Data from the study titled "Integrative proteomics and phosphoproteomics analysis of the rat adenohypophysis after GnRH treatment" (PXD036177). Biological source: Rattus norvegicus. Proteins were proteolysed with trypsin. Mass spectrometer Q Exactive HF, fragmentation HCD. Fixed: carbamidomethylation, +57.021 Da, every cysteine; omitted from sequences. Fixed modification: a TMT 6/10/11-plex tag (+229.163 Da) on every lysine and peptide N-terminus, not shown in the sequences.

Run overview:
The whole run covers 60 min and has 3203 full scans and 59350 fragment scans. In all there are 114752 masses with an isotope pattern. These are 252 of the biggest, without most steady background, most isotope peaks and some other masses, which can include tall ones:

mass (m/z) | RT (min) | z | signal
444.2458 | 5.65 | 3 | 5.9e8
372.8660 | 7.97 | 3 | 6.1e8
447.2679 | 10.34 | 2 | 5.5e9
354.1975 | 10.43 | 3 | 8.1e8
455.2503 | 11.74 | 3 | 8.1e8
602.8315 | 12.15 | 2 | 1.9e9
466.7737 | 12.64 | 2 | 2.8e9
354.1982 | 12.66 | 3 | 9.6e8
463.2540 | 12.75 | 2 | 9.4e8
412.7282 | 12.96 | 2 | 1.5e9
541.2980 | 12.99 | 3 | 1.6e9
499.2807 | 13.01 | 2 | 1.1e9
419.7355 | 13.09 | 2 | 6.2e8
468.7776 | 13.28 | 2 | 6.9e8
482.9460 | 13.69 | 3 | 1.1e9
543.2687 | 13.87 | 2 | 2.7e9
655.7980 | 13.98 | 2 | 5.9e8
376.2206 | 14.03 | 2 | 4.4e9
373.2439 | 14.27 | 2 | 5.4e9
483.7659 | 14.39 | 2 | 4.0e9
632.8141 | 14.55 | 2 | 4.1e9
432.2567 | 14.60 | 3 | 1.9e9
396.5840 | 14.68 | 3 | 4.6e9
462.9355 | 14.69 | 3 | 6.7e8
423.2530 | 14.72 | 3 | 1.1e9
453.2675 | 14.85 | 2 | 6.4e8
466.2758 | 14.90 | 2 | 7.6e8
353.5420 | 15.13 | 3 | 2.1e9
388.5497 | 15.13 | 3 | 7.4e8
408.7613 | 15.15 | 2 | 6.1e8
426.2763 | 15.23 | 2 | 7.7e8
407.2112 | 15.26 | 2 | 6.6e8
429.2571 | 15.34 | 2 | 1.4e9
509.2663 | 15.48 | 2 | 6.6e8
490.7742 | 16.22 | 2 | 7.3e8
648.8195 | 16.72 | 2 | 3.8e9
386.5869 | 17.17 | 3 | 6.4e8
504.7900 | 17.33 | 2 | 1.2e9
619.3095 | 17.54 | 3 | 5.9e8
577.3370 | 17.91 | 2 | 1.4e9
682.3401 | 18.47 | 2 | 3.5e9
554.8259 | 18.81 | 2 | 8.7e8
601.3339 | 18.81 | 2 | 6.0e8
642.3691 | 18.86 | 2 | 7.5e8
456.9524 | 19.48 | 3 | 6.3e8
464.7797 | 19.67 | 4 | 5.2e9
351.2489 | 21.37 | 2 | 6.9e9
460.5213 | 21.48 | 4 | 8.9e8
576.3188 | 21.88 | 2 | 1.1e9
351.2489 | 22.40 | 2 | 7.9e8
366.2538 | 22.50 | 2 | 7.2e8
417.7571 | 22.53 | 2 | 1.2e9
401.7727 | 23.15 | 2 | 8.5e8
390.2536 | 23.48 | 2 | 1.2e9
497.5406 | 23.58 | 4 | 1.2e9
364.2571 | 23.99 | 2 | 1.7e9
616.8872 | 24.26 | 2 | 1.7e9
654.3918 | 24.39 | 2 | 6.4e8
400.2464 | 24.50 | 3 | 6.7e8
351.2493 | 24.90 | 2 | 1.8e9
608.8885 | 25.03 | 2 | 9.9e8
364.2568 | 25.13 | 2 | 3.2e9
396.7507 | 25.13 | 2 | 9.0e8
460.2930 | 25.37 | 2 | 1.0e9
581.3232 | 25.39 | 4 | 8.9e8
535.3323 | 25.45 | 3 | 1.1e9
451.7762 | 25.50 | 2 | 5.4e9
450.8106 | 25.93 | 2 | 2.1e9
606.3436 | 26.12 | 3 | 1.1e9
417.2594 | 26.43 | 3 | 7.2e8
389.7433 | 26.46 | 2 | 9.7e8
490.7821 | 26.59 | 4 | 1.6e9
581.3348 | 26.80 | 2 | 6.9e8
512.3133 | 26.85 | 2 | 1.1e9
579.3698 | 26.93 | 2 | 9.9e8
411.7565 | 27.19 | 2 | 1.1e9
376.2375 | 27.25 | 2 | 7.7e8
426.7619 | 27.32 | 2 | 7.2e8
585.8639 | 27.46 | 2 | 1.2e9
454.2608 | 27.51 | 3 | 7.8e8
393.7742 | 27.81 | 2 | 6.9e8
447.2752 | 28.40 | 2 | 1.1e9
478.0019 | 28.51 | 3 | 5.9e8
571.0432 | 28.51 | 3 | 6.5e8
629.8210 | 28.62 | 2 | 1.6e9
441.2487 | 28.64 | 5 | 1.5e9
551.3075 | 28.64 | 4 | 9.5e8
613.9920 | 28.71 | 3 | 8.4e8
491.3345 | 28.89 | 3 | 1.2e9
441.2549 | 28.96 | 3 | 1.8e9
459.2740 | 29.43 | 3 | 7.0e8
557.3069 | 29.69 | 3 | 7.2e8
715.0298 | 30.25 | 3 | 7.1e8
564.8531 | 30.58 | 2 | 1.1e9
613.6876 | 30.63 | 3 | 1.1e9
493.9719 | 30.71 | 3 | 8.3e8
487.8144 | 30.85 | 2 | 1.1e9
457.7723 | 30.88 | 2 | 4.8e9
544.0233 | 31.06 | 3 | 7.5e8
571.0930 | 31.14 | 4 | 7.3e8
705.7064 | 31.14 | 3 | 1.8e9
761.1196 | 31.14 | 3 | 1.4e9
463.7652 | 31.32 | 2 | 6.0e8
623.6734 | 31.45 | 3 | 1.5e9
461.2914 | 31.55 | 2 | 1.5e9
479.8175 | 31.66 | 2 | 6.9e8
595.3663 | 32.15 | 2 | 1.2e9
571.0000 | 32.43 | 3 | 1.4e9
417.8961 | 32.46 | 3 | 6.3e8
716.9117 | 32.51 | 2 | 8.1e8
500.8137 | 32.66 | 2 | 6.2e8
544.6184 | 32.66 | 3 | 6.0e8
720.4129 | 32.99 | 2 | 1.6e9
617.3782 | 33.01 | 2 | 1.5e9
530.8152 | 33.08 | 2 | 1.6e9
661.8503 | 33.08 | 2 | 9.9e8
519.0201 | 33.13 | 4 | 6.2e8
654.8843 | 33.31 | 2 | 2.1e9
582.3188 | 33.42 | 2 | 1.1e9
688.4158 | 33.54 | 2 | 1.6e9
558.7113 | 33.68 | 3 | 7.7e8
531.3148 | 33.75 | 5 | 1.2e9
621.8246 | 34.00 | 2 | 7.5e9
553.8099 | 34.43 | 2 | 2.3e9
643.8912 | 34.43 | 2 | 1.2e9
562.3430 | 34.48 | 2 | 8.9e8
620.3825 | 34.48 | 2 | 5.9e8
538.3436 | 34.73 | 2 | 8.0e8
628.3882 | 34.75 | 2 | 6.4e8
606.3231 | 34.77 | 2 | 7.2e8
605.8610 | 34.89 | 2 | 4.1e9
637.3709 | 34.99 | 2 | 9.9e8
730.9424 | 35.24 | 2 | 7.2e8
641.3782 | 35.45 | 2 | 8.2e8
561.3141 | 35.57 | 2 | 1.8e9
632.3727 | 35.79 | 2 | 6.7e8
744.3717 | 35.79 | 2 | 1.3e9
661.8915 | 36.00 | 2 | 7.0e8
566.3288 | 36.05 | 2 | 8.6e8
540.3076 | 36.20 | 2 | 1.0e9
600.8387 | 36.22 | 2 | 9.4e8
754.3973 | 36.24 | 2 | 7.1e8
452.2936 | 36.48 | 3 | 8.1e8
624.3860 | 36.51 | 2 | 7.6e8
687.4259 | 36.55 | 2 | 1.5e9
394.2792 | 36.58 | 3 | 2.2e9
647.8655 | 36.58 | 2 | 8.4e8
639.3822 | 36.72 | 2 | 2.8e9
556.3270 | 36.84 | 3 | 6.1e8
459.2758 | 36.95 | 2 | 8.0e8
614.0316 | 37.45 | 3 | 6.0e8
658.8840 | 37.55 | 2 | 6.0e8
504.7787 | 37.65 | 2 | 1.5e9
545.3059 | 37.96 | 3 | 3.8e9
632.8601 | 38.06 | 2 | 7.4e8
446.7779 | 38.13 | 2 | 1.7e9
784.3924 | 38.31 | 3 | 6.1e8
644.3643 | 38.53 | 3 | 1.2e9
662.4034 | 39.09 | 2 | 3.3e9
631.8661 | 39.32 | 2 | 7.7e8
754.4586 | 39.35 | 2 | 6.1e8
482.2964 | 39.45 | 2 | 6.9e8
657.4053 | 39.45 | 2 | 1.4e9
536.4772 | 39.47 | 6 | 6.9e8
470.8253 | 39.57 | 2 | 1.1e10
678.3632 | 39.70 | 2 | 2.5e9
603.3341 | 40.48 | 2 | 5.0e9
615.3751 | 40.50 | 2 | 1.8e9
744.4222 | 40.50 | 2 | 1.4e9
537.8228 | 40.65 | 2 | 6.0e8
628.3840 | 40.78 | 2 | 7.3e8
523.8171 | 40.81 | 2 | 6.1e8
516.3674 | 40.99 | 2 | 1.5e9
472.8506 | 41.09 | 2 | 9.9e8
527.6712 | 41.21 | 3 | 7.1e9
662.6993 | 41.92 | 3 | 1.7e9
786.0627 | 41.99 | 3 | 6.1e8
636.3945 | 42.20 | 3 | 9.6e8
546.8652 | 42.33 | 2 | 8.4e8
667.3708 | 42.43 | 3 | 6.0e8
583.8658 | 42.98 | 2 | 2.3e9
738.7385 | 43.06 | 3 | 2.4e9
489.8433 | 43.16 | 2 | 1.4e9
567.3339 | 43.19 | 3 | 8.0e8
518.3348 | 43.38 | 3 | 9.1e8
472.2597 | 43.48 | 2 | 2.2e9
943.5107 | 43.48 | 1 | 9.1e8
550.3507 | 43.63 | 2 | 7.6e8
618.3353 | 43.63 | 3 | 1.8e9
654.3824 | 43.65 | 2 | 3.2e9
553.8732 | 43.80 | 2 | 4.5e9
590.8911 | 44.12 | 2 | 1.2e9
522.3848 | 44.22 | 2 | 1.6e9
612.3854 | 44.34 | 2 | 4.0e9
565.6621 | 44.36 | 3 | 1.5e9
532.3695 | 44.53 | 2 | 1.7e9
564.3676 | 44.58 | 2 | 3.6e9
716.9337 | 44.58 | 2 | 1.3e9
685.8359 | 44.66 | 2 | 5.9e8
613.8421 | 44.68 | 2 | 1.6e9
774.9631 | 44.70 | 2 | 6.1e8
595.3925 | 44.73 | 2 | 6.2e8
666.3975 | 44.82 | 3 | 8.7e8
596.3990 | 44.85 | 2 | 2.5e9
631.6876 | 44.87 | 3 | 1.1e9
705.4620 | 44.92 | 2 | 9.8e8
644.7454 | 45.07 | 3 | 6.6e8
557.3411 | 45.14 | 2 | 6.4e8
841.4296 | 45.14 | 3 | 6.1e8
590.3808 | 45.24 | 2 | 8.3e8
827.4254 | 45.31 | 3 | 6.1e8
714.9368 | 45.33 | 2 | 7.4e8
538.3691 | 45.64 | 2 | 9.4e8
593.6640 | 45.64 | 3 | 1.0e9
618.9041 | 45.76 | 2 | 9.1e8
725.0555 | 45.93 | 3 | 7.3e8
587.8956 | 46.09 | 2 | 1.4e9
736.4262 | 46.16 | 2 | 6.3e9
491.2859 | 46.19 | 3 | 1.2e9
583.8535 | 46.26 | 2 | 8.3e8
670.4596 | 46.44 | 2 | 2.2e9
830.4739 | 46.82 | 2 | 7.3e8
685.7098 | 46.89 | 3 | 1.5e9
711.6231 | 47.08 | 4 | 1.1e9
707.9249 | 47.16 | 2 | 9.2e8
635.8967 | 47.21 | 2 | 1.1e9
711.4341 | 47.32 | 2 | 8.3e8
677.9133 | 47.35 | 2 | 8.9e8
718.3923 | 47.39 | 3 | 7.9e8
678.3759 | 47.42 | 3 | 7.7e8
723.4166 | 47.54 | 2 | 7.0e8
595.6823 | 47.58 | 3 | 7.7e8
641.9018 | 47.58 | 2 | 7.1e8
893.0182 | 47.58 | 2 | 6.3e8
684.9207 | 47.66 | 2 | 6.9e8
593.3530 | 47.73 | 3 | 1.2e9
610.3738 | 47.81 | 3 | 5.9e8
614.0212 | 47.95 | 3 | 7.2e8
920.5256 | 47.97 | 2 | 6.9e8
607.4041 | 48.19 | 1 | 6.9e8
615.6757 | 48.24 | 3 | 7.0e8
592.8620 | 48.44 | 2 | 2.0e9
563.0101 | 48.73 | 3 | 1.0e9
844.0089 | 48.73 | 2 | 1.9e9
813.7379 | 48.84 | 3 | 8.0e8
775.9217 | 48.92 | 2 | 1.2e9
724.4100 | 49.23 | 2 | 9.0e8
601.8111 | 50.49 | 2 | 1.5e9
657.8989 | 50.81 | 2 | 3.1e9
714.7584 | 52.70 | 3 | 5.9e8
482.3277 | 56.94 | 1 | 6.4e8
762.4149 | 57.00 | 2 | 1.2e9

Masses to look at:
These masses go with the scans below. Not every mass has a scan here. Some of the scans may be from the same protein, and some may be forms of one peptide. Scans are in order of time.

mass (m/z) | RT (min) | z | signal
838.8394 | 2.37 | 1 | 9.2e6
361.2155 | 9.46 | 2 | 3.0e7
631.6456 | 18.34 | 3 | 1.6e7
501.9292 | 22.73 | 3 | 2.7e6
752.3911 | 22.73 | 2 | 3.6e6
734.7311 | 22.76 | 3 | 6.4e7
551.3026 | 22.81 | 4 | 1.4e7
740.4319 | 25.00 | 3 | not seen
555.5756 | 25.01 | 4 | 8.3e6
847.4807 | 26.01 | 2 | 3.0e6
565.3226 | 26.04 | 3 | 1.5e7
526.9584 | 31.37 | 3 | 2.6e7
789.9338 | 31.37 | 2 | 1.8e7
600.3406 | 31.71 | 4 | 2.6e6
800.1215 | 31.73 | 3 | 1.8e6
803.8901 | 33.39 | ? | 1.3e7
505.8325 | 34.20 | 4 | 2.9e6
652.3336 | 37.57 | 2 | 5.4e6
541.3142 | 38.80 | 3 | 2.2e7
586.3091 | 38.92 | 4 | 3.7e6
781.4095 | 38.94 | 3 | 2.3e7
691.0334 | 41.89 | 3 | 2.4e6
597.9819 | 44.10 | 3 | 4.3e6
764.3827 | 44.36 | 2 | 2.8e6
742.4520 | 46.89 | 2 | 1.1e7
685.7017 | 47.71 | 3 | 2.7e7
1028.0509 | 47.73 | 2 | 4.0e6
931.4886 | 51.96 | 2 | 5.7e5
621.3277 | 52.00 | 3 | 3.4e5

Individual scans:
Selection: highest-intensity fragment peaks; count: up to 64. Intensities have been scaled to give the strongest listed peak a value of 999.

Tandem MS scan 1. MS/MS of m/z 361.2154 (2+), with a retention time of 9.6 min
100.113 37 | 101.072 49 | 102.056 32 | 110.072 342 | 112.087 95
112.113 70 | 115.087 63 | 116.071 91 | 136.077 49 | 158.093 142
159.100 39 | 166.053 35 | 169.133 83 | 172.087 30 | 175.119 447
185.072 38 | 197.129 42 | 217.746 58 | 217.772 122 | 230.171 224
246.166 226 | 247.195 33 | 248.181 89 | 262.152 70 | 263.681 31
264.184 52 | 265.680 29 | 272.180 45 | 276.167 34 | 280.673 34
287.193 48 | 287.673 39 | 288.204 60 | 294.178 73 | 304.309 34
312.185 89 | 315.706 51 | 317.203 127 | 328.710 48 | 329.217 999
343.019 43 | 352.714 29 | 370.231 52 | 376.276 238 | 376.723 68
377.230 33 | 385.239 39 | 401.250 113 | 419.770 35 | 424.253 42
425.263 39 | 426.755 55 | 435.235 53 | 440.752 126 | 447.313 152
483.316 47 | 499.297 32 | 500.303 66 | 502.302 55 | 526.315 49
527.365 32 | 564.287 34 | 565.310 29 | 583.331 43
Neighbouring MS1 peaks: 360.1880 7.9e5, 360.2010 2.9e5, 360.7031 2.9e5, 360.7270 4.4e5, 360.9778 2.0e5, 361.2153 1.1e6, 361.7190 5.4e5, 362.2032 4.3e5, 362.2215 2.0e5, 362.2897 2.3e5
ID: none found

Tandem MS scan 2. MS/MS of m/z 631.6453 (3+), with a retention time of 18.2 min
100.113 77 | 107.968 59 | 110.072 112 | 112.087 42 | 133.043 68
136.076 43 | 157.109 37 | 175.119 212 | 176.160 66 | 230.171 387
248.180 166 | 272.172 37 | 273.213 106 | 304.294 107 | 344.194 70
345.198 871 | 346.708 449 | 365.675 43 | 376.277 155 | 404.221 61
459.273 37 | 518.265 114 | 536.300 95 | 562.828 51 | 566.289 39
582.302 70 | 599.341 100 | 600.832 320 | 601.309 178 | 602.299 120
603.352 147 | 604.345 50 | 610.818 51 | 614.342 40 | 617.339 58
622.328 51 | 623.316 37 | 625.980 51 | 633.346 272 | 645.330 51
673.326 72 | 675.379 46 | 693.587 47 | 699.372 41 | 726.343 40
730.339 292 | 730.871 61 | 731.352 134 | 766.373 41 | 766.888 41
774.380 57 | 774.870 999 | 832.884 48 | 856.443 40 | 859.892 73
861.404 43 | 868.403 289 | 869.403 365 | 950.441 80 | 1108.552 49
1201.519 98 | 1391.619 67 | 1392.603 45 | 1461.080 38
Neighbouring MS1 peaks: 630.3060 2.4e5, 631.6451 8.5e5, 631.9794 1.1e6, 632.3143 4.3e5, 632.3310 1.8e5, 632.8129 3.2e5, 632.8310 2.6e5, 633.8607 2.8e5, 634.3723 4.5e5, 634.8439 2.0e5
ID: DPCAGPVCDCKR (99%)
Fragment matches:
- 112.087: Imm-R-NH3
- 133.043: Imm-C(cam)
- 157.109: y1-H2O
- 175.119: y1
- 230.171: tag ion
- 345.198: b1
- 346.708: y3++
- 404.221: y4++
- 582.302: y7++
- 602.299: y8-NH3++
- 675.379: y3-NH3
- 726.343: y10++
- 730.339: b5
- 774.870: y11++
- 950.441: y5-NH3
- 1201.519: b9

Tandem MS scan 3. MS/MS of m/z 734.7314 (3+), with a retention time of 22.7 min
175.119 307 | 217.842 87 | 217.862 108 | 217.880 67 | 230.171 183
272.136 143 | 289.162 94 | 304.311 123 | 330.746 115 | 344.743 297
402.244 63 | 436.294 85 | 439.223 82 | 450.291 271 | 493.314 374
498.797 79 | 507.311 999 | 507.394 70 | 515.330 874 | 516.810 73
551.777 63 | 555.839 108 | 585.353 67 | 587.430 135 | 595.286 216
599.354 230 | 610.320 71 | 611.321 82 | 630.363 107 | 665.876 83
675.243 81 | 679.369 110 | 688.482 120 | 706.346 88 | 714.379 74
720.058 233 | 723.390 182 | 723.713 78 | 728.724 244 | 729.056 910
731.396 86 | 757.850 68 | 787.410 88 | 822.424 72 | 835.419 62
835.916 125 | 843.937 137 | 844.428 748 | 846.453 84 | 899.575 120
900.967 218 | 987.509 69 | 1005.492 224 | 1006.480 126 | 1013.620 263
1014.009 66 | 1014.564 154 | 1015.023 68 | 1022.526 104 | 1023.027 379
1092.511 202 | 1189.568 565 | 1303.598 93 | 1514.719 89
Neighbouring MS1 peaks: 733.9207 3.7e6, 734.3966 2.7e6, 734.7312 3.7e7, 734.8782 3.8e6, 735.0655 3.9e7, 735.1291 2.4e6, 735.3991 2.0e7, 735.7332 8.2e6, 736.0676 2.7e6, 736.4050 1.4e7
ID: KTPNNPSCNTDLINR (99%)
Fragment matches:
- 175.119: y1
- 230.171: tag ion
- 272.136: y2-NH3
- 289.162: y2
- 344.743: b2++
- 402.244: y3
- 450.291: b4++
- 498.797: b5-NH3++
- 507.311: b5++
- 515.330: y4
- 555.839: b6++
- 587.430: b1
- 595.286: y10++
- 599.354: b7++
- 630.363: y5
- 675.243: PSCNTD internal
- 679.369: b8++
- 688.482: b2
- 714.379: y6-NH3
- 728.724: parent-H2O+++
- 729.056: parent-NH3+++
- 731.396: y6
- 757.850: y13++
- 835.419: b11-H2O++
- 835.916: b11-NH3++
- 844.428: b11++
- 899.575: b4
- 900.967: b12++
- 1005.492: y8
- 1013.620: b5
- 1092.511: y9
- 1189.568: y10
- 1303.598: y11
- 1514.719: y13

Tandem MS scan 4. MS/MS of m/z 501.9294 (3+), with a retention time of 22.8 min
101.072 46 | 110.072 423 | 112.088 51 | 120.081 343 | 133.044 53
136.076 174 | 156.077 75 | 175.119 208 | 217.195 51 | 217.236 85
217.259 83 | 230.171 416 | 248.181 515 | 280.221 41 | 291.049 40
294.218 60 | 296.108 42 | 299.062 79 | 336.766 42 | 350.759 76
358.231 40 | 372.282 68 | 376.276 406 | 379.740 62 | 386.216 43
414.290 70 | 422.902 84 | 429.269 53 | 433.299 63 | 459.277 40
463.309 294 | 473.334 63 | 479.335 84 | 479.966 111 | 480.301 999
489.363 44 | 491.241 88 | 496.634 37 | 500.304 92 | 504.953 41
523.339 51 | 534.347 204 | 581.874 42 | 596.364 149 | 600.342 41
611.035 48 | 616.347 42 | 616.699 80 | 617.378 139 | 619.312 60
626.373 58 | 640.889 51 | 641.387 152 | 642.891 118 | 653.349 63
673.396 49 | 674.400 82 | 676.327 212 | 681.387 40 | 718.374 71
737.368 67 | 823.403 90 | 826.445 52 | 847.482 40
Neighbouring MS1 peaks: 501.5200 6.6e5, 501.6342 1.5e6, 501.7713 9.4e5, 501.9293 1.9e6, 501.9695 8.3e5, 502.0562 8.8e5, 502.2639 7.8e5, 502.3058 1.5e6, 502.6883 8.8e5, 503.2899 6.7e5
ID: CTQGFM[+15.9949]ASK (99%)
Fragment matches:
- 101.072: Imm-Q
- 120.081: Imm-F
- 133.044: Imm-C(cam)
- 230.171: tag ion
- 376.276: y1
- 463.309: y2
- 491.241: b2
- 534.347: y3
- 619.312: b3
- 676.327: b4
- 681.387: y4
- 823.403: b5

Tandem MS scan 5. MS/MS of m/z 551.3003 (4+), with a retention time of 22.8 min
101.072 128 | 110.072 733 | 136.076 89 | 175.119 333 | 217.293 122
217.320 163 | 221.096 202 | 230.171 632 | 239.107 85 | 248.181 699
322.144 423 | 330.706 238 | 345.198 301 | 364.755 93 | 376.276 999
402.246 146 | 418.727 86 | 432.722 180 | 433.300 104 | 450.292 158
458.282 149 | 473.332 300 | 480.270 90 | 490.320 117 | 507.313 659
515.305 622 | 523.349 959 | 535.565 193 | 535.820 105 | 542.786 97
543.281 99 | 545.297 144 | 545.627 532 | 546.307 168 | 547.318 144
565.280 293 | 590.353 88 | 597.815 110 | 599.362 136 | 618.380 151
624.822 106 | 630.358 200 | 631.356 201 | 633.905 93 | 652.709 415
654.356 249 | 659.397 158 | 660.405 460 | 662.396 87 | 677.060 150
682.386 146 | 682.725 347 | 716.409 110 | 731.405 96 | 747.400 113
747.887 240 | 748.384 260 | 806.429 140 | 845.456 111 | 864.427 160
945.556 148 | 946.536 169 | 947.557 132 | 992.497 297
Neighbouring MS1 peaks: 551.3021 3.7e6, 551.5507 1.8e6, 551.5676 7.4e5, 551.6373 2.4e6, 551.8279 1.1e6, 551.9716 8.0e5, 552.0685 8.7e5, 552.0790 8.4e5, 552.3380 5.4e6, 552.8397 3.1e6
Same neutral mass as scan 3, at another charge and at about the same time. The peaks in common include scan 3's b4++, b5++, b7++, y1, y3, y5 and y6.
ID: KTPNNPSCNTDLINR (90%)
Fragment matches:
- 175.119: y1
- 230.171: tag ion
- 402.246: y3
- 450.292: b4++
- 507.313: b5++
- 547.318: b6-NH3++
- 590.353: b7-H2O++
- 599.362: b7++
- 630.358: y5
- 731.405: y6
- 845.456: y7
Likely co-fragmented peptide: TSQLM[+15.9949]VQQNK (3+, m/z 550.98): y1 376.276, y2 490.320, b3 546.307, y3 618.380, b4 659.397, b5 806.429

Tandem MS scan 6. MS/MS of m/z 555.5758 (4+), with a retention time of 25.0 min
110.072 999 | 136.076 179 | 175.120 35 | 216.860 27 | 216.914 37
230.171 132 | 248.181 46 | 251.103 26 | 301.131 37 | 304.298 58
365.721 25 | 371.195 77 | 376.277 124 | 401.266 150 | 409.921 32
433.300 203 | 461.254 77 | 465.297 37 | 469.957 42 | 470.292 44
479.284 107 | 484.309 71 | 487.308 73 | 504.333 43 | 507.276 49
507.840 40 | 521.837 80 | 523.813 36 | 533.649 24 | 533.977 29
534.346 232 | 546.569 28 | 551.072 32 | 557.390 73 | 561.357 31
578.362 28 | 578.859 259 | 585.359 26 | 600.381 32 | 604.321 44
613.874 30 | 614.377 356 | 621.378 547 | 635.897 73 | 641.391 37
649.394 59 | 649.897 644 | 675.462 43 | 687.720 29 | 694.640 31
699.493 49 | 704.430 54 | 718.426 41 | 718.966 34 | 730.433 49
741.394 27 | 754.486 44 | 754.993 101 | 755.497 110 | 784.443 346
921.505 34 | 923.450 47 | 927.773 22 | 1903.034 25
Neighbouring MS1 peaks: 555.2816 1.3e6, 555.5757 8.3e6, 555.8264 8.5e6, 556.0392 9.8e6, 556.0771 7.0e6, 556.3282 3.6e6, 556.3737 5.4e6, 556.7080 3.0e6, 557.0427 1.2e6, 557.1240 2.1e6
ID: KVDQLNAAHYSTGK (99%)
Fragment matches:
- 110.072: Imm-H
- 136.076: Imm-Y
- 230.171: tag ion
- 251.103: YS internal
- 301.131: HY internal
- 376.277: y1
- 401.266: b3++
- 433.300: y2
- 461.254: y6++
- 465.297: b4++
- 479.284: b9+++
- 521.837: b5++
- 534.346: y3
- 551.072: parent-H2O++++
- 578.859: b6++
- 614.377: b7++
- 621.378: y4
- 649.897: b8++
- 718.426: b9++
- 784.443: y5
- 921.505: y6

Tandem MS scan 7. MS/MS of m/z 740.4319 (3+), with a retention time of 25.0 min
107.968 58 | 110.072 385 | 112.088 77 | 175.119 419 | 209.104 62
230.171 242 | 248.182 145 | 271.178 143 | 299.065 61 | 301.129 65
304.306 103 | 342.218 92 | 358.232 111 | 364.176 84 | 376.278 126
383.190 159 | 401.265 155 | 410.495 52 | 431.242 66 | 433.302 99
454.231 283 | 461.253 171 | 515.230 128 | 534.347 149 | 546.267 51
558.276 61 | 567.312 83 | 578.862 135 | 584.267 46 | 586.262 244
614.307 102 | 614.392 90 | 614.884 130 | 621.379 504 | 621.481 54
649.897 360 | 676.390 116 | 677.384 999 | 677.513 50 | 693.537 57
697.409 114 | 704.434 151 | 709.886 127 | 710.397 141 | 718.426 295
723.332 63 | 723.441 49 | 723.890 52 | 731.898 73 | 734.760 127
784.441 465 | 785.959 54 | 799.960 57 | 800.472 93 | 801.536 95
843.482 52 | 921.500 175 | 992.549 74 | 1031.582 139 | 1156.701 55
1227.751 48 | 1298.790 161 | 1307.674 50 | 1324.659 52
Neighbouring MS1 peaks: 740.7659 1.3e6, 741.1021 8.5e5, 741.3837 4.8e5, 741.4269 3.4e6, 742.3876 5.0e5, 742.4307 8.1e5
Same neutral mass as scan 6, at another charge and at about the same time. Shared peaks include scan 6's b9++, y1, y2, y3, y4, y5, y6 and y6++.
ID: KVDQLNAAHYSTGK (99%)
Fragment matches:
- 110.072: Imm-H
- 209.104: AH internal
- 230.171: tag ion
- 301.129: HY internal
- 376.278: y1
- 401.265: b3++
- 433.302: y2
- 461.253: y6++
- 534.347: y3
- 578.862: b6++
- 621.379: y4
- 649.897: b8++
- 709.886: y11++
- 718.426: b9++
- 734.760: parent-NH3+++
- 784.441: y5
- 799.960: b10++
- 801.536: b3
- 843.482: b11++
- 921.500: y6
- 992.549: y7
- 1156.701: b6
- 1227.751: b7
- 1298.790: b8

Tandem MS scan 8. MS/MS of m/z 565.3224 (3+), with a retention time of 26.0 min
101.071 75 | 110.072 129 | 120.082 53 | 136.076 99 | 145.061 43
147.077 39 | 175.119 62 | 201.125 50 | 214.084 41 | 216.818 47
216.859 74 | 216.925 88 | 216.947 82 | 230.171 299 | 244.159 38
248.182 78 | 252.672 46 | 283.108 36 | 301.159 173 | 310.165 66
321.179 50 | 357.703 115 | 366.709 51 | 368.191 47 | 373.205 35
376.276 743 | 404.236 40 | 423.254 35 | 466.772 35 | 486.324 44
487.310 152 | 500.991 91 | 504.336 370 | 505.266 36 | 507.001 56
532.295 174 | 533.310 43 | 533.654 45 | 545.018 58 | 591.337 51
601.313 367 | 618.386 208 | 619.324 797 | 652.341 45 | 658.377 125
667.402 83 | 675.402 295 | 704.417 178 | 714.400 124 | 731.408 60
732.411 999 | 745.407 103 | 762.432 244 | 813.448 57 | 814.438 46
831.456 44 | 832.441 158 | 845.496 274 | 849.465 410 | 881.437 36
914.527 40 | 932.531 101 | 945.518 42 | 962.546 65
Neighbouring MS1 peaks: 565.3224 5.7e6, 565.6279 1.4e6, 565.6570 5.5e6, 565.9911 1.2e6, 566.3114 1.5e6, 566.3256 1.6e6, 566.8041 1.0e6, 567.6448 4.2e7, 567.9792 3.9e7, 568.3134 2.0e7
ID: SSQSLLSSGNQK (99%)
Fragment matches:
- 101.071: Imm-Q
- 145.061: SG internal
- 201.125: SL internal
- 230.171: tag ion
- 244.159: y2-NH3++
- 252.672: y2++
- 373.205: y5-NH3++
- 376.276: y1
- 404.236: b2
- 486.324: y2-H2O
- 487.310: y2-NH3
- 504.336: y2
- 532.295: b3
- 601.313: b4-H2O
- 619.324: b4
- 658.377: y4-NH3
- 675.402: y4
- 704.417: a5
- 714.400: b5-H2O
- 732.411: b5
- 745.407: y5-NH3
- 762.432: y5
- 831.456: y6-H2O
- 832.441: y6-NH3
- 845.496: b6
- 849.465: y6
- 932.531: b7
- 945.518: y7-NH3
- 962.546: y7

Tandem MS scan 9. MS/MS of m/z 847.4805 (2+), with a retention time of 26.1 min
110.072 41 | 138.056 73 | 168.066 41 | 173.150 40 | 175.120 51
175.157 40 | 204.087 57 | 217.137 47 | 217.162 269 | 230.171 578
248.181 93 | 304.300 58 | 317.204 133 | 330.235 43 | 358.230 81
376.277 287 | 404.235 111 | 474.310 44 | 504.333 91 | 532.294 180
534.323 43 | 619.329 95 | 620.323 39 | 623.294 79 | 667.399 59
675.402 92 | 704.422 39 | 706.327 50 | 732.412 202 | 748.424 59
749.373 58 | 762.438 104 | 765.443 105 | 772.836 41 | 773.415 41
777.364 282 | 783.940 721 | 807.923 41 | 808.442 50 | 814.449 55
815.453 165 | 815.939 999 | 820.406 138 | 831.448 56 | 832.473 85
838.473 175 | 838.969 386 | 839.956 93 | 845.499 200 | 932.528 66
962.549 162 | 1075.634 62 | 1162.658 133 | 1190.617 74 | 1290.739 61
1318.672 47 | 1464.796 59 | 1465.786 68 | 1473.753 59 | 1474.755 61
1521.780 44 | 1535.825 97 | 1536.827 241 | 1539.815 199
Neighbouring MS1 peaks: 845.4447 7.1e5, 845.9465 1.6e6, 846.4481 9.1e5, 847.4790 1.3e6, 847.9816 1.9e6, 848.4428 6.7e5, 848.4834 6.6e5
Same neutral mass as scan 8, at another charge and at about the same time. Recurring here: scan 8's b5, b6, b7, y1, y2, y4, y5 and y7.
ID: SSQSLLSSGNQK (99%)
Fragment matches:
- 230.171: tag ion
- 317.204: b1
- 376.277: y1
- 404.235: b2
- 504.333: y2
- 532.294: b3
- 619.329: b4
- 675.402: y4
- 732.412: b5
- 762.438: y5
- 831.448: y6-H2O
- 838.473: parent-H2O++
- 838.969: parent-NH3++
- 845.499: b6
- 932.528: b7
- 962.549: y7
- 1075.634: y8
- 1162.658: y9
- 1190.617: b10
- 1318.672: b11

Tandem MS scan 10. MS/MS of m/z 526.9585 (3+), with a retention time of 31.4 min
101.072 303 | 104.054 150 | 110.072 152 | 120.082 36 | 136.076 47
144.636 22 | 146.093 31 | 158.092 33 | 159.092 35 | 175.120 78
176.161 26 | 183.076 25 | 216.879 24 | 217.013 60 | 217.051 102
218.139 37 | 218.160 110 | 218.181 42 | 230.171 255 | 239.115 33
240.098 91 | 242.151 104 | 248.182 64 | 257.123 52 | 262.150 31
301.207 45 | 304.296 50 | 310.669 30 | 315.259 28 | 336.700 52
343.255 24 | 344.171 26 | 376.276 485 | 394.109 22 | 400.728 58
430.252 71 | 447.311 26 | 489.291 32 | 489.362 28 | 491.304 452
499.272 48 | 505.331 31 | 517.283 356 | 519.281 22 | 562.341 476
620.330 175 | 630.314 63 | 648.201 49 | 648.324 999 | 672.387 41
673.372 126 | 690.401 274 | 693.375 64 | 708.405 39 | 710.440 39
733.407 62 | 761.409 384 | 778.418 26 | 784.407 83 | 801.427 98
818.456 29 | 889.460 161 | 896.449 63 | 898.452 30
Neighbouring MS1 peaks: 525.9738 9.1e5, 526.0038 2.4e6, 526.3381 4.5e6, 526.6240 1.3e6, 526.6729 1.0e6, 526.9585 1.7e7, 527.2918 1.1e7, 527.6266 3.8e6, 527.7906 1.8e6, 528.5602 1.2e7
ID: AESMLQQADK (99%)
Fragment matches:
- 101.072: Imm-Q
- 104.054: Imm-M
- 230.171: tag ion
- 242.151: LQ internal
- 257.123: QQ internal
- 301.207: b1
- 336.700: y4-H2O++
- 376.276: y1
- 400.728: y5-H2O++
- 430.252: b2
- 489.291: a3
- 491.304: y2
- 499.272: b3-H2O
- 517.283: b3
- 562.341: y3
- 620.330: a4
- 630.314: b4-H2O
- 648.324: b4
- 672.387: y4-H2O
- 673.372: y4-NH3
- 690.401: y4
- 761.409: b5
- 801.427: y5-NH3
- 818.456: y5
- 889.460: b6

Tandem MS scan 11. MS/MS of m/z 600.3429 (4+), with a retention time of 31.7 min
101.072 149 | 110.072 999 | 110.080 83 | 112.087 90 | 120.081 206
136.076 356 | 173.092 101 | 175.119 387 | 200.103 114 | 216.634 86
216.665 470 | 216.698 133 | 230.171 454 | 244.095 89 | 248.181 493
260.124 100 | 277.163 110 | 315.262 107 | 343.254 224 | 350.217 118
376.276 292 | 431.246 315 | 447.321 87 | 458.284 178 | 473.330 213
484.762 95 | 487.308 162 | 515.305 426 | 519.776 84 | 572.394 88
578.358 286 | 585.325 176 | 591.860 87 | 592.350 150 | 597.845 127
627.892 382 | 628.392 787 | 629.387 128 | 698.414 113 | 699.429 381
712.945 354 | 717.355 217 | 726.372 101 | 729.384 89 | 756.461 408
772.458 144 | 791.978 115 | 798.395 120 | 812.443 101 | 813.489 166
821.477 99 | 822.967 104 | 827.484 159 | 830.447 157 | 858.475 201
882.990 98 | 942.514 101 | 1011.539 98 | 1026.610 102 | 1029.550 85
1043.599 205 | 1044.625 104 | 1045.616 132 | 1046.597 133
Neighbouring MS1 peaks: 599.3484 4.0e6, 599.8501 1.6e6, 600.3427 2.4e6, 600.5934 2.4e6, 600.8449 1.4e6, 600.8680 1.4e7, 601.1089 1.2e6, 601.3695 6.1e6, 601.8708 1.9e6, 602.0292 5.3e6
ID: SNPGSGSASGLVQVRPEVAK (99%)
Fragment matches:
- 101.072: Imm-Q
- 112.087: Imm-R-NH3
- 230.171: tag ion
- 376.276: y1
- 431.246: b2
- 447.321: y2
- 578.358: y8++
- 585.325: b4
- 627.892: y9++
- 712.945: y11++
- 729.384: b6
- 756.461: y12++
- 791.978: y13++
- 798.395: b7-H2O

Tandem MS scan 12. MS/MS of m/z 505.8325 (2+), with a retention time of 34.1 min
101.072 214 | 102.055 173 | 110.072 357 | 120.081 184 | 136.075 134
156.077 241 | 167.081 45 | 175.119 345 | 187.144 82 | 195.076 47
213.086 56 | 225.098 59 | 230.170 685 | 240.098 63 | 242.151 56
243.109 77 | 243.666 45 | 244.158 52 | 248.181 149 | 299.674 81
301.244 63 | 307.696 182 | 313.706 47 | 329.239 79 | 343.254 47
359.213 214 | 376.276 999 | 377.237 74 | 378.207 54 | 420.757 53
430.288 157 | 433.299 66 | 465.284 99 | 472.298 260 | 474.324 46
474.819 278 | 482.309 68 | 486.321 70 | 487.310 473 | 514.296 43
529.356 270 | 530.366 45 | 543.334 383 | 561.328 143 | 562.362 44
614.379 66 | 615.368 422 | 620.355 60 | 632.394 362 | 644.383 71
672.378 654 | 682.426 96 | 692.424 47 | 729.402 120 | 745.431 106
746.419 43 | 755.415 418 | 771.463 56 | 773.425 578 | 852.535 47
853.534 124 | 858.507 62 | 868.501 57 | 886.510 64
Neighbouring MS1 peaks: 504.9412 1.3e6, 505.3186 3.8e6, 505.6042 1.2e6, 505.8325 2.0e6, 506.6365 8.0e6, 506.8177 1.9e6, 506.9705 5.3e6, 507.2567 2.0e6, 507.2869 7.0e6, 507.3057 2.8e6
ID: not identified

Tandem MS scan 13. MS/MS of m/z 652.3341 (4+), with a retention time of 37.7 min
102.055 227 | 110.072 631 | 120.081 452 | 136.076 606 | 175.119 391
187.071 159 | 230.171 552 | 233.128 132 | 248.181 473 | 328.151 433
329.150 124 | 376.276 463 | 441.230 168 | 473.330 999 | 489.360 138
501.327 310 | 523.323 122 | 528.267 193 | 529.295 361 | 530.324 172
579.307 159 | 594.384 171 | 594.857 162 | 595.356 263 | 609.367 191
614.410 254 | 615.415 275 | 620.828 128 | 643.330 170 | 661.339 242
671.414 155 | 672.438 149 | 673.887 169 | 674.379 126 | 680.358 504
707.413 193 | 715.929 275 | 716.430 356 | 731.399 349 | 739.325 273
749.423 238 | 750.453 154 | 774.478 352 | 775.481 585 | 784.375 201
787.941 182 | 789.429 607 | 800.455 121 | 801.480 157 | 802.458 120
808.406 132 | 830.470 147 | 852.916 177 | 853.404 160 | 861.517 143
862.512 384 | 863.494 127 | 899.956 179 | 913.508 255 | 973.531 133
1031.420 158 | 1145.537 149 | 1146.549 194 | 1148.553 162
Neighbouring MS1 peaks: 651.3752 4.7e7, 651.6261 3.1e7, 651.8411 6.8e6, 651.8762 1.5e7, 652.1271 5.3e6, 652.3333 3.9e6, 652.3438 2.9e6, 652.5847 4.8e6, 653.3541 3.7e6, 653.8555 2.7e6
ID: GEYCYELDETAVRPGYPK picked at isotope +1 (99%)
Fragment matches:
- 102.055: Imm-E
- 136.076: Imm-Y
- 230.171: tag ion
- 376.276: y1
- 473.330: y2
- 523.323: y7++
- 609.367: y9++
- 673.887: y10++
- 731.399: y11++
- 739.325: b4
- 787.941: y12++

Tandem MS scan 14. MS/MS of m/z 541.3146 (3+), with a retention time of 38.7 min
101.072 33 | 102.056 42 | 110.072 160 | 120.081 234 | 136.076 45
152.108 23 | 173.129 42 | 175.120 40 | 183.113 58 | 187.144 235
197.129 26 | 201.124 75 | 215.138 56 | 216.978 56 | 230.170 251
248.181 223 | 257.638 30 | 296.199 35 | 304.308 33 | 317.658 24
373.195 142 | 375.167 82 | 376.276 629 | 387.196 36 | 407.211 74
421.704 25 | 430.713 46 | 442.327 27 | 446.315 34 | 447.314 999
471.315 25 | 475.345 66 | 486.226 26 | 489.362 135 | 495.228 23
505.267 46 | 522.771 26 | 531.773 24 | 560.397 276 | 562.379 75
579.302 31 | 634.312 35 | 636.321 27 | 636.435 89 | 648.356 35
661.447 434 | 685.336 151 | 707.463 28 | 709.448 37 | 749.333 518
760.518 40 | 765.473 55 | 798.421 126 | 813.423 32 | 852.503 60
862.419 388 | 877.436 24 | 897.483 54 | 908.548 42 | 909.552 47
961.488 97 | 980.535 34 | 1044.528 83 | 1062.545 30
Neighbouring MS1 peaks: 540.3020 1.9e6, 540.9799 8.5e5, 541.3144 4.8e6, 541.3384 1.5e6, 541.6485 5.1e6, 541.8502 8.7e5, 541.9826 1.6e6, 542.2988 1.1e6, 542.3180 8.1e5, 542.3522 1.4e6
ID: M[+15.9949]QEDLVTLAK (99%)
Fragment matches:
- 101.072: Imm-Q
- 102.056: Imm-E
- 173.129: VT-CO internal
- 183.113: VT-H2O internal
- 187.144: TL-CO internal
- 197.129: TL-H2O internal
- 201.124: VT internal
- 215.138: TL internal
- 230.170: tag ion
- 376.276: y1
- 447.314: y2
- 505.267: b2
- 560.397: y3
- 634.312: b3
- 661.447: y4
- 685.336: b4-CH4SO
- 749.333: b4
- 760.518: y5
- 798.421: b5-CH4SO
- 862.419: b5
- 961.488: b6
- 1044.528: b7-H2O
- 1062.545: b7

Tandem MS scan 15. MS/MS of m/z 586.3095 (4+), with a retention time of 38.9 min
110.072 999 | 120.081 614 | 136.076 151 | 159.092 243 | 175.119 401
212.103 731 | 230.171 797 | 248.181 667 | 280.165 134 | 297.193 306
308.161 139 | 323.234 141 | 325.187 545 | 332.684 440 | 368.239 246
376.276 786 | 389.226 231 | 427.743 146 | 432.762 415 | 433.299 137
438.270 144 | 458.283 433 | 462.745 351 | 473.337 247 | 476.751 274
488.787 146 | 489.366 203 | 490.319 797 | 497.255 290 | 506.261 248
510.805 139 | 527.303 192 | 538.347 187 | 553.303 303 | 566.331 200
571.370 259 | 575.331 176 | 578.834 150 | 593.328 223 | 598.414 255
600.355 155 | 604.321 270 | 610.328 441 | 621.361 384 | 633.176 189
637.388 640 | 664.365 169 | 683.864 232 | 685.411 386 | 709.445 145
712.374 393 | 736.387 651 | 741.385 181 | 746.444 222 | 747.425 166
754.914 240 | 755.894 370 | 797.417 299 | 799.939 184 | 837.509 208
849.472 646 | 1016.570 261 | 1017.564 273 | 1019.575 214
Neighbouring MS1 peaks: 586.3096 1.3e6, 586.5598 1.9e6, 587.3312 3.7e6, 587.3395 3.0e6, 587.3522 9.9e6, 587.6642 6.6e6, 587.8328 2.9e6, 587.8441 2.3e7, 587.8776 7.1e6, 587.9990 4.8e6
ID: IDINM[+15.9949]SGFNETDDLKR (99%)
Fragment matches:
- 120.081: Imm-F
- 175.119: y1
- 230.171: tag ion
- 323.234: y3++
- 458.283: b2
- 488.787: y6++
- 553.303: y7++
- 571.370: b3
- 610.328: y8++
- 683.864: y9++
- 685.411: b4
- 712.374: y10++
- 755.894: y11++

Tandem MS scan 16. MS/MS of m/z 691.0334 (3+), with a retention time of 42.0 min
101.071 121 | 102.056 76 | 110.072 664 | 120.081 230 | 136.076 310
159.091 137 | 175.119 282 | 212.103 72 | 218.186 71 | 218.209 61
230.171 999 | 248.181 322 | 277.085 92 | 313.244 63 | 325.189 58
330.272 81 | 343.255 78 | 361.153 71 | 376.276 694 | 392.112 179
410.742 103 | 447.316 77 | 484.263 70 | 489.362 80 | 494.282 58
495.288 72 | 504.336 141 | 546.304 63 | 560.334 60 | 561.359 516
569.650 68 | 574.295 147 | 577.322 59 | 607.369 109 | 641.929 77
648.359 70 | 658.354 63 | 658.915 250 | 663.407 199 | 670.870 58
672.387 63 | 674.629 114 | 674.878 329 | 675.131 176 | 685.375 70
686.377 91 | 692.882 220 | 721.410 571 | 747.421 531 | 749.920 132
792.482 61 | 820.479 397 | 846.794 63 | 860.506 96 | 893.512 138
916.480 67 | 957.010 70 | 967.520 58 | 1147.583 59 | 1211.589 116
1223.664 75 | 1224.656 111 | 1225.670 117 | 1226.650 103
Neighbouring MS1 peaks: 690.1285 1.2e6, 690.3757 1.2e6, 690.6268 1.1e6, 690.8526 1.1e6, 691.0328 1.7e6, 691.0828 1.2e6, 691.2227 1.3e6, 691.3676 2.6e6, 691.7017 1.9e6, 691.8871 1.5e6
ID: YTLNVM[+15.9949]EDLGEGQK (99%)
Fragment matches:
- 101.071: Imm-Q
- 102.056: Imm-E
- 136.076: Imm-Y
- 230.171: tag ion
- 361.153: NVM[+15.9949] internal
- 376.276: y1
- 392.112: M[+15.9949]ED internal
- 494.282: b2
- 504.336: y2
- 561.359: y3
- 607.369: b3
- 672.387: y4-H2O
- 721.410: b4
- 747.421: y5
- 792.482: a5
- 820.479: b5
- 860.506: y6
- 967.520: b6
- 1147.583: b8-CH4SO
- 1211.589: b8

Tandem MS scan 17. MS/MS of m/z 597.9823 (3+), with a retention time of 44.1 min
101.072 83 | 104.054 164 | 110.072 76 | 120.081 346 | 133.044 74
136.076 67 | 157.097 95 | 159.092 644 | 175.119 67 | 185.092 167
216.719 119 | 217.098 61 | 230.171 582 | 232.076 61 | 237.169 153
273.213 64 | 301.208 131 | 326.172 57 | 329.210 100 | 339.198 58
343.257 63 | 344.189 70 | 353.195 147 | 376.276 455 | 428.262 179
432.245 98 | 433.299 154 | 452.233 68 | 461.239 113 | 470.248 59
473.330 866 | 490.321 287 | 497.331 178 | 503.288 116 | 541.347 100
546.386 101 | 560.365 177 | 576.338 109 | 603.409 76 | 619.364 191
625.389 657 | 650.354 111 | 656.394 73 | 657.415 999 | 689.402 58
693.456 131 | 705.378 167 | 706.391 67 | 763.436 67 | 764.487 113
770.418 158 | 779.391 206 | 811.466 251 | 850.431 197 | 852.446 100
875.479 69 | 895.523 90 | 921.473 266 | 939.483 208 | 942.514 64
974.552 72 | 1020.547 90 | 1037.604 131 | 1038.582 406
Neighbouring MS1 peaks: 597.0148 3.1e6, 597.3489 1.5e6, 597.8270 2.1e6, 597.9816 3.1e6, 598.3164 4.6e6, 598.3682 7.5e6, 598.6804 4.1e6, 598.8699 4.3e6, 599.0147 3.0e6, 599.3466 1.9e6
ID: GPIQWMACENK (99%)
Fragment matches:
- 101.072: Imm-Q
- 104.054: Imm-M
- 133.044: Imm-C(cam)
- 159.092: Imm-W
- 230.171: tag ion
- 376.276: y1
- 490.321: y2
- 497.331: b3
- 619.364: y3
- 625.389: b4
- 779.391: y4
- 811.466: b5
- 850.431: y5
- 942.514: b6
Likely co-fragmented peptide: IM[+15.9949]NTFSVVPSPK (3+, m/z 598.68): y2 473.330, y3 560.365, y4 657.415, b4 705.378, b5 852.446, b6 939.483

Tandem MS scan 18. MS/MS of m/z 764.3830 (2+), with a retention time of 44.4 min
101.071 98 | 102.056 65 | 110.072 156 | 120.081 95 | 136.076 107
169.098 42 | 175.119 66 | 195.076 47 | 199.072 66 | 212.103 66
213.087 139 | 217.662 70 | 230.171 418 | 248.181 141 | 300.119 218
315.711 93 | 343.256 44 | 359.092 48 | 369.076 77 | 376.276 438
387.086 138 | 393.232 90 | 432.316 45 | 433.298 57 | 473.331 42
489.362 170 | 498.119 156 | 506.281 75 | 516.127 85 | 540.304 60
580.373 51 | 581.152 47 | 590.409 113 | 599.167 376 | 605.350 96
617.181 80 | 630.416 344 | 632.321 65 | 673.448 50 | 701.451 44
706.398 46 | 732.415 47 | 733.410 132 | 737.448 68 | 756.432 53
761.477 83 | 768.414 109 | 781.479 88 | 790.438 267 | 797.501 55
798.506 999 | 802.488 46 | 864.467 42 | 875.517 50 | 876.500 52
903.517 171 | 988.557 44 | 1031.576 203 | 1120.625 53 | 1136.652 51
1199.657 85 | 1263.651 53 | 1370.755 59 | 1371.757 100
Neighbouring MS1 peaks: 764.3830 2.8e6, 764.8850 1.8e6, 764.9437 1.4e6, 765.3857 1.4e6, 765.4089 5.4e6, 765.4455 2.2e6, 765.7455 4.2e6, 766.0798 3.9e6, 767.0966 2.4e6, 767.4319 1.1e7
ID: not identified

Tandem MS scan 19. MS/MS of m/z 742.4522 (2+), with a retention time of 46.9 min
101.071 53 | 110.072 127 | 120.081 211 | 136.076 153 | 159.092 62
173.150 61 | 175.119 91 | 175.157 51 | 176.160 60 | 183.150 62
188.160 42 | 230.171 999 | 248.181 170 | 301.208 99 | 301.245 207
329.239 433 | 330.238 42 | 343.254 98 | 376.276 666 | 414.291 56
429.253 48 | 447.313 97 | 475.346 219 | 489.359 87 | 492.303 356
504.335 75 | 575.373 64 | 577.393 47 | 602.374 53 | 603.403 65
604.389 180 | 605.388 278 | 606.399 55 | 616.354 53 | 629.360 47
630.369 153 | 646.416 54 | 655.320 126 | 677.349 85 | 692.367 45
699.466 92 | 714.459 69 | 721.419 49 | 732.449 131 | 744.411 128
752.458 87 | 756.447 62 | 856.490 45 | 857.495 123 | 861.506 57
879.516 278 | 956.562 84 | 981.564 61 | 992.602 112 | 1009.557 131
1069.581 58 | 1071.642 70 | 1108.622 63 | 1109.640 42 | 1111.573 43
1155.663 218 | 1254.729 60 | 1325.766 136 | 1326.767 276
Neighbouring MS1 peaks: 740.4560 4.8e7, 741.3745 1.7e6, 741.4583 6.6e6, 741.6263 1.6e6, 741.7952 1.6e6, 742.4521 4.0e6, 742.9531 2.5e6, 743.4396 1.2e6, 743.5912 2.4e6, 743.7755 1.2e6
ID: VYIFQEVK (99%)
Fragment matches:
- 101.071: Imm-Q
- 120.081: Imm-F
- 136.076: Imm-Y
- 230.171: tag ion
- 301.245: a1
- 329.239: b1
- 376.276: y1
- 475.346: y2
- 492.303: b2
- 577.393: a3
- 604.389: y3
- 605.388: b3
- 732.449: y4
- 752.458: b4
- 861.506: y5-H2O
- 879.516: y5
- 981.564: a6
- 992.602: y6
- 1009.557: b6
- 1108.622: b7
- 1155.663: y7

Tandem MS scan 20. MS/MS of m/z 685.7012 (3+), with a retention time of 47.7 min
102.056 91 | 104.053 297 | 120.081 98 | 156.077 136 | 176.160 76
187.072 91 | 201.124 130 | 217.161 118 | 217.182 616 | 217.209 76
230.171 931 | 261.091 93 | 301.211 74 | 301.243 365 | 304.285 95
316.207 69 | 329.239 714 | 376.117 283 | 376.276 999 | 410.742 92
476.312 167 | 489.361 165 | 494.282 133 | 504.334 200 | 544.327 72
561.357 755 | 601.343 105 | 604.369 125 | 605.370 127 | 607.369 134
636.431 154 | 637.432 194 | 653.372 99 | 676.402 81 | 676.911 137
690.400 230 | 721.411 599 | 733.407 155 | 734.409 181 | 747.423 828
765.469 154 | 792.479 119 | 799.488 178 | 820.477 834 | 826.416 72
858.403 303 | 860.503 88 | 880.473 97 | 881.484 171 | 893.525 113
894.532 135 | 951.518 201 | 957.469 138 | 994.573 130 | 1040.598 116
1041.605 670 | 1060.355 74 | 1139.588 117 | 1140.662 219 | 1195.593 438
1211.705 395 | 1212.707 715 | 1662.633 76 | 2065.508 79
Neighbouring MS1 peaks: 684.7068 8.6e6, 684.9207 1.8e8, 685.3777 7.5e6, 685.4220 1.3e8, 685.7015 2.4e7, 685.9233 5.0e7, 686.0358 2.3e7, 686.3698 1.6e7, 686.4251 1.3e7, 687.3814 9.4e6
Against scan 16, this peptide measures about 16.00 Da lighter. Recurring here: scan 16's b3, b4, b5, y1, y2, y3, y5 and y6. Shifted by that mass: that scan's b6 to 951.518, b8 to 1195.593.
ID: YTLNVMEDLGEGQK (99%)
Fragment matches:
- 102.056: Imm-E
- 104.053: Imm-M
- 230.171: tag ion
- 376.117: MED internal
- 376.276: y1
- 494.282: b2
- 504.334: y2
- 544.327: y3-NH3
- 561.357: y3
- 607.369: b3
- 690.400: y4
- 721.411: b4
- 747.423: y5
- 792.479: a5
- 820.477: b5
- 860.503: y6
- 951.518: b6
- 1195.593: b8
Likely co-fragmented peptide: VFQEFIK (2+, m/z 684.92): b2 476.312, y2 489.361, b3 604.369, y3 636.431, b4 733.407, y4 765.469, b5 880.473, y5 893.525, y6 1040.598

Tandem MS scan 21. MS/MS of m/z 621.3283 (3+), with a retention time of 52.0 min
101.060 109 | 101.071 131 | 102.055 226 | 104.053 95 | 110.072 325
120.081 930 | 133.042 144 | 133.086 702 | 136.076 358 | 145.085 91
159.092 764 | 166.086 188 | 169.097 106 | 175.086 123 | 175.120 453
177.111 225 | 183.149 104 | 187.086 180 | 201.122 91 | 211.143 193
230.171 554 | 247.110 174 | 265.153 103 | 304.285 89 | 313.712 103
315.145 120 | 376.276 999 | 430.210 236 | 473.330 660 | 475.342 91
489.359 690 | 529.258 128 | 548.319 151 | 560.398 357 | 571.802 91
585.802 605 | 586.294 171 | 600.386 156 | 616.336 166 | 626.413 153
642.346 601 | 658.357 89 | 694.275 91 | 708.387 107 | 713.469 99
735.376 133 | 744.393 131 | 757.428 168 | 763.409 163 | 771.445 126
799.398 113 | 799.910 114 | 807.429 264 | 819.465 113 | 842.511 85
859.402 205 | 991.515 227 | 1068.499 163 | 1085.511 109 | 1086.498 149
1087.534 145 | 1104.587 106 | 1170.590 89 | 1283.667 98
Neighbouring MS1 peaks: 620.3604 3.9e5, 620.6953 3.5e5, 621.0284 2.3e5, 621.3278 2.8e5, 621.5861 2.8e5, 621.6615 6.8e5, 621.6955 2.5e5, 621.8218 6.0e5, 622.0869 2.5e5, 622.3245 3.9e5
ID: NRDEDPTLLWQVF (99%)
Fragment matches:
- 101.071: Imm-Q
- 102.055: Imm-E
- 120.081: Imm-F
- 159.092: Imm-W
- 166.086: y1
- 230.171: tag ion
- 265.153: y2
- 430.210: b5++
- 529.258: b7++
- 585.802: b8++
- 642.346: b9++
- 735.376: b10++
- 744.393: b4
- 799.398: b11++
- 859.402: b5
- 1170.590: b8
- 1283.667: b9

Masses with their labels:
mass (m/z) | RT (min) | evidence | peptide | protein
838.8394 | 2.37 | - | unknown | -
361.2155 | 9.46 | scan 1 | unknown | -
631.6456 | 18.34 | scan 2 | DPCAGPVCDCKR | Cacna2d1
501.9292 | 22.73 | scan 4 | CTQGFM[+15.9949]ASK | Vtn
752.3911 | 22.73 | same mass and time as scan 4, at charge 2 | CTQGFM[+15.9949]ASK | Vtn
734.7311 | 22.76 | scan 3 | KTPNNPSCNTDLINR | Cacna2d1
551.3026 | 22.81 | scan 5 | KTPNNPSCNTDLINR | Cacna2d1
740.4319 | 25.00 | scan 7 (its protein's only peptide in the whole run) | KVDQLNAAHYSTGK | Ppil2 (rests on one peptide)
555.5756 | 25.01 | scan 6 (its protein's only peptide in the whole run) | KVDQLNAAHYSTGK | Ppil2 (rests on one peptide)
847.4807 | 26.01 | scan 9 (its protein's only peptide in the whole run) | SSQSLLSSGNQK | Ig-like domain-containing protein (F1M5J8) (rests on one peptide)
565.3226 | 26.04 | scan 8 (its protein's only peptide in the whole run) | SSQSLLSSGNQK | Ig-like domain-containing protein (F1M5J8) (rests on one peptide)
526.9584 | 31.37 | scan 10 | AESMLQQADK | Pls3
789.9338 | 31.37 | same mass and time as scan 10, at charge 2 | AESMLQQADK | Pls3
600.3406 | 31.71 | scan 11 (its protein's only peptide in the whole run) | SNPGSGSASGLVQVRPEVAK | Rpap2 (rests on one peptide)
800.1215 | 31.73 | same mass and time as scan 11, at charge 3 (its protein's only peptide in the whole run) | SNPGSGSASGLVQVRPEVAK | Rpap2 (rests on one peptide)
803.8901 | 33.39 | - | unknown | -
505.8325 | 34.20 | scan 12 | unknown | -
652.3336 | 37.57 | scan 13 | GEYCYELDETAVRPGYPK picked at isotope +1 | Vtn
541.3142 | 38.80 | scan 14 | M[+15.9949]QEDLVTLAK | Cacna2d1
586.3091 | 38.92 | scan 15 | IDINM[+15.9949]SGFNETDDLKR | Pls3
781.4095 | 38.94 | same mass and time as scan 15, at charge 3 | IDINM[+15.9949]SGFNETDDLKR | Pls3
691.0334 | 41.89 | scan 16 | YTLNVM[+15.9949]EDLGEGQK | Pls3
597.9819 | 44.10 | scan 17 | GPIQWMACENK | Cacna2d1
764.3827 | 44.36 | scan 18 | unknown | -
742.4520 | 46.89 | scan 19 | VYIFQEVK | Pls3
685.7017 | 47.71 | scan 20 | YTLNVMEDLGEGQK | Pls3
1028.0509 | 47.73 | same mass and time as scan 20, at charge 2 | YTLNVMEDLGEGQK | Pls3
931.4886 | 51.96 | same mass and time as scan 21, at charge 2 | NRDEDPTLLWQVF | Cacna2d1
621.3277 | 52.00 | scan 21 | NRDEDPTLLWQVF | Cacna2d1

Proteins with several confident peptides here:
- Scans 2, 3, 5, 14, 17 and 21: 5 peptides of Voltage-dependent calcium channel subunit alpha-2/delta-1 (Cacna2d1, P54290). These scans cover residues 40-49, 196-208, 396-406, 678-692 and 820-831 of its 1091 residues.
- Scans 4 and 13: 2 peptides of Aa1018 (Vtn, Q7TQ11). These scans cover residues 28-36 and 184-201 of its 490 residues.
- Scans 10, 15, 16, 19 and 20: 4 peptides of Plastin-3 (Pls3, Q63598). These scans cover residues 78-85, 321-346 and 505-518 of its 630 residues.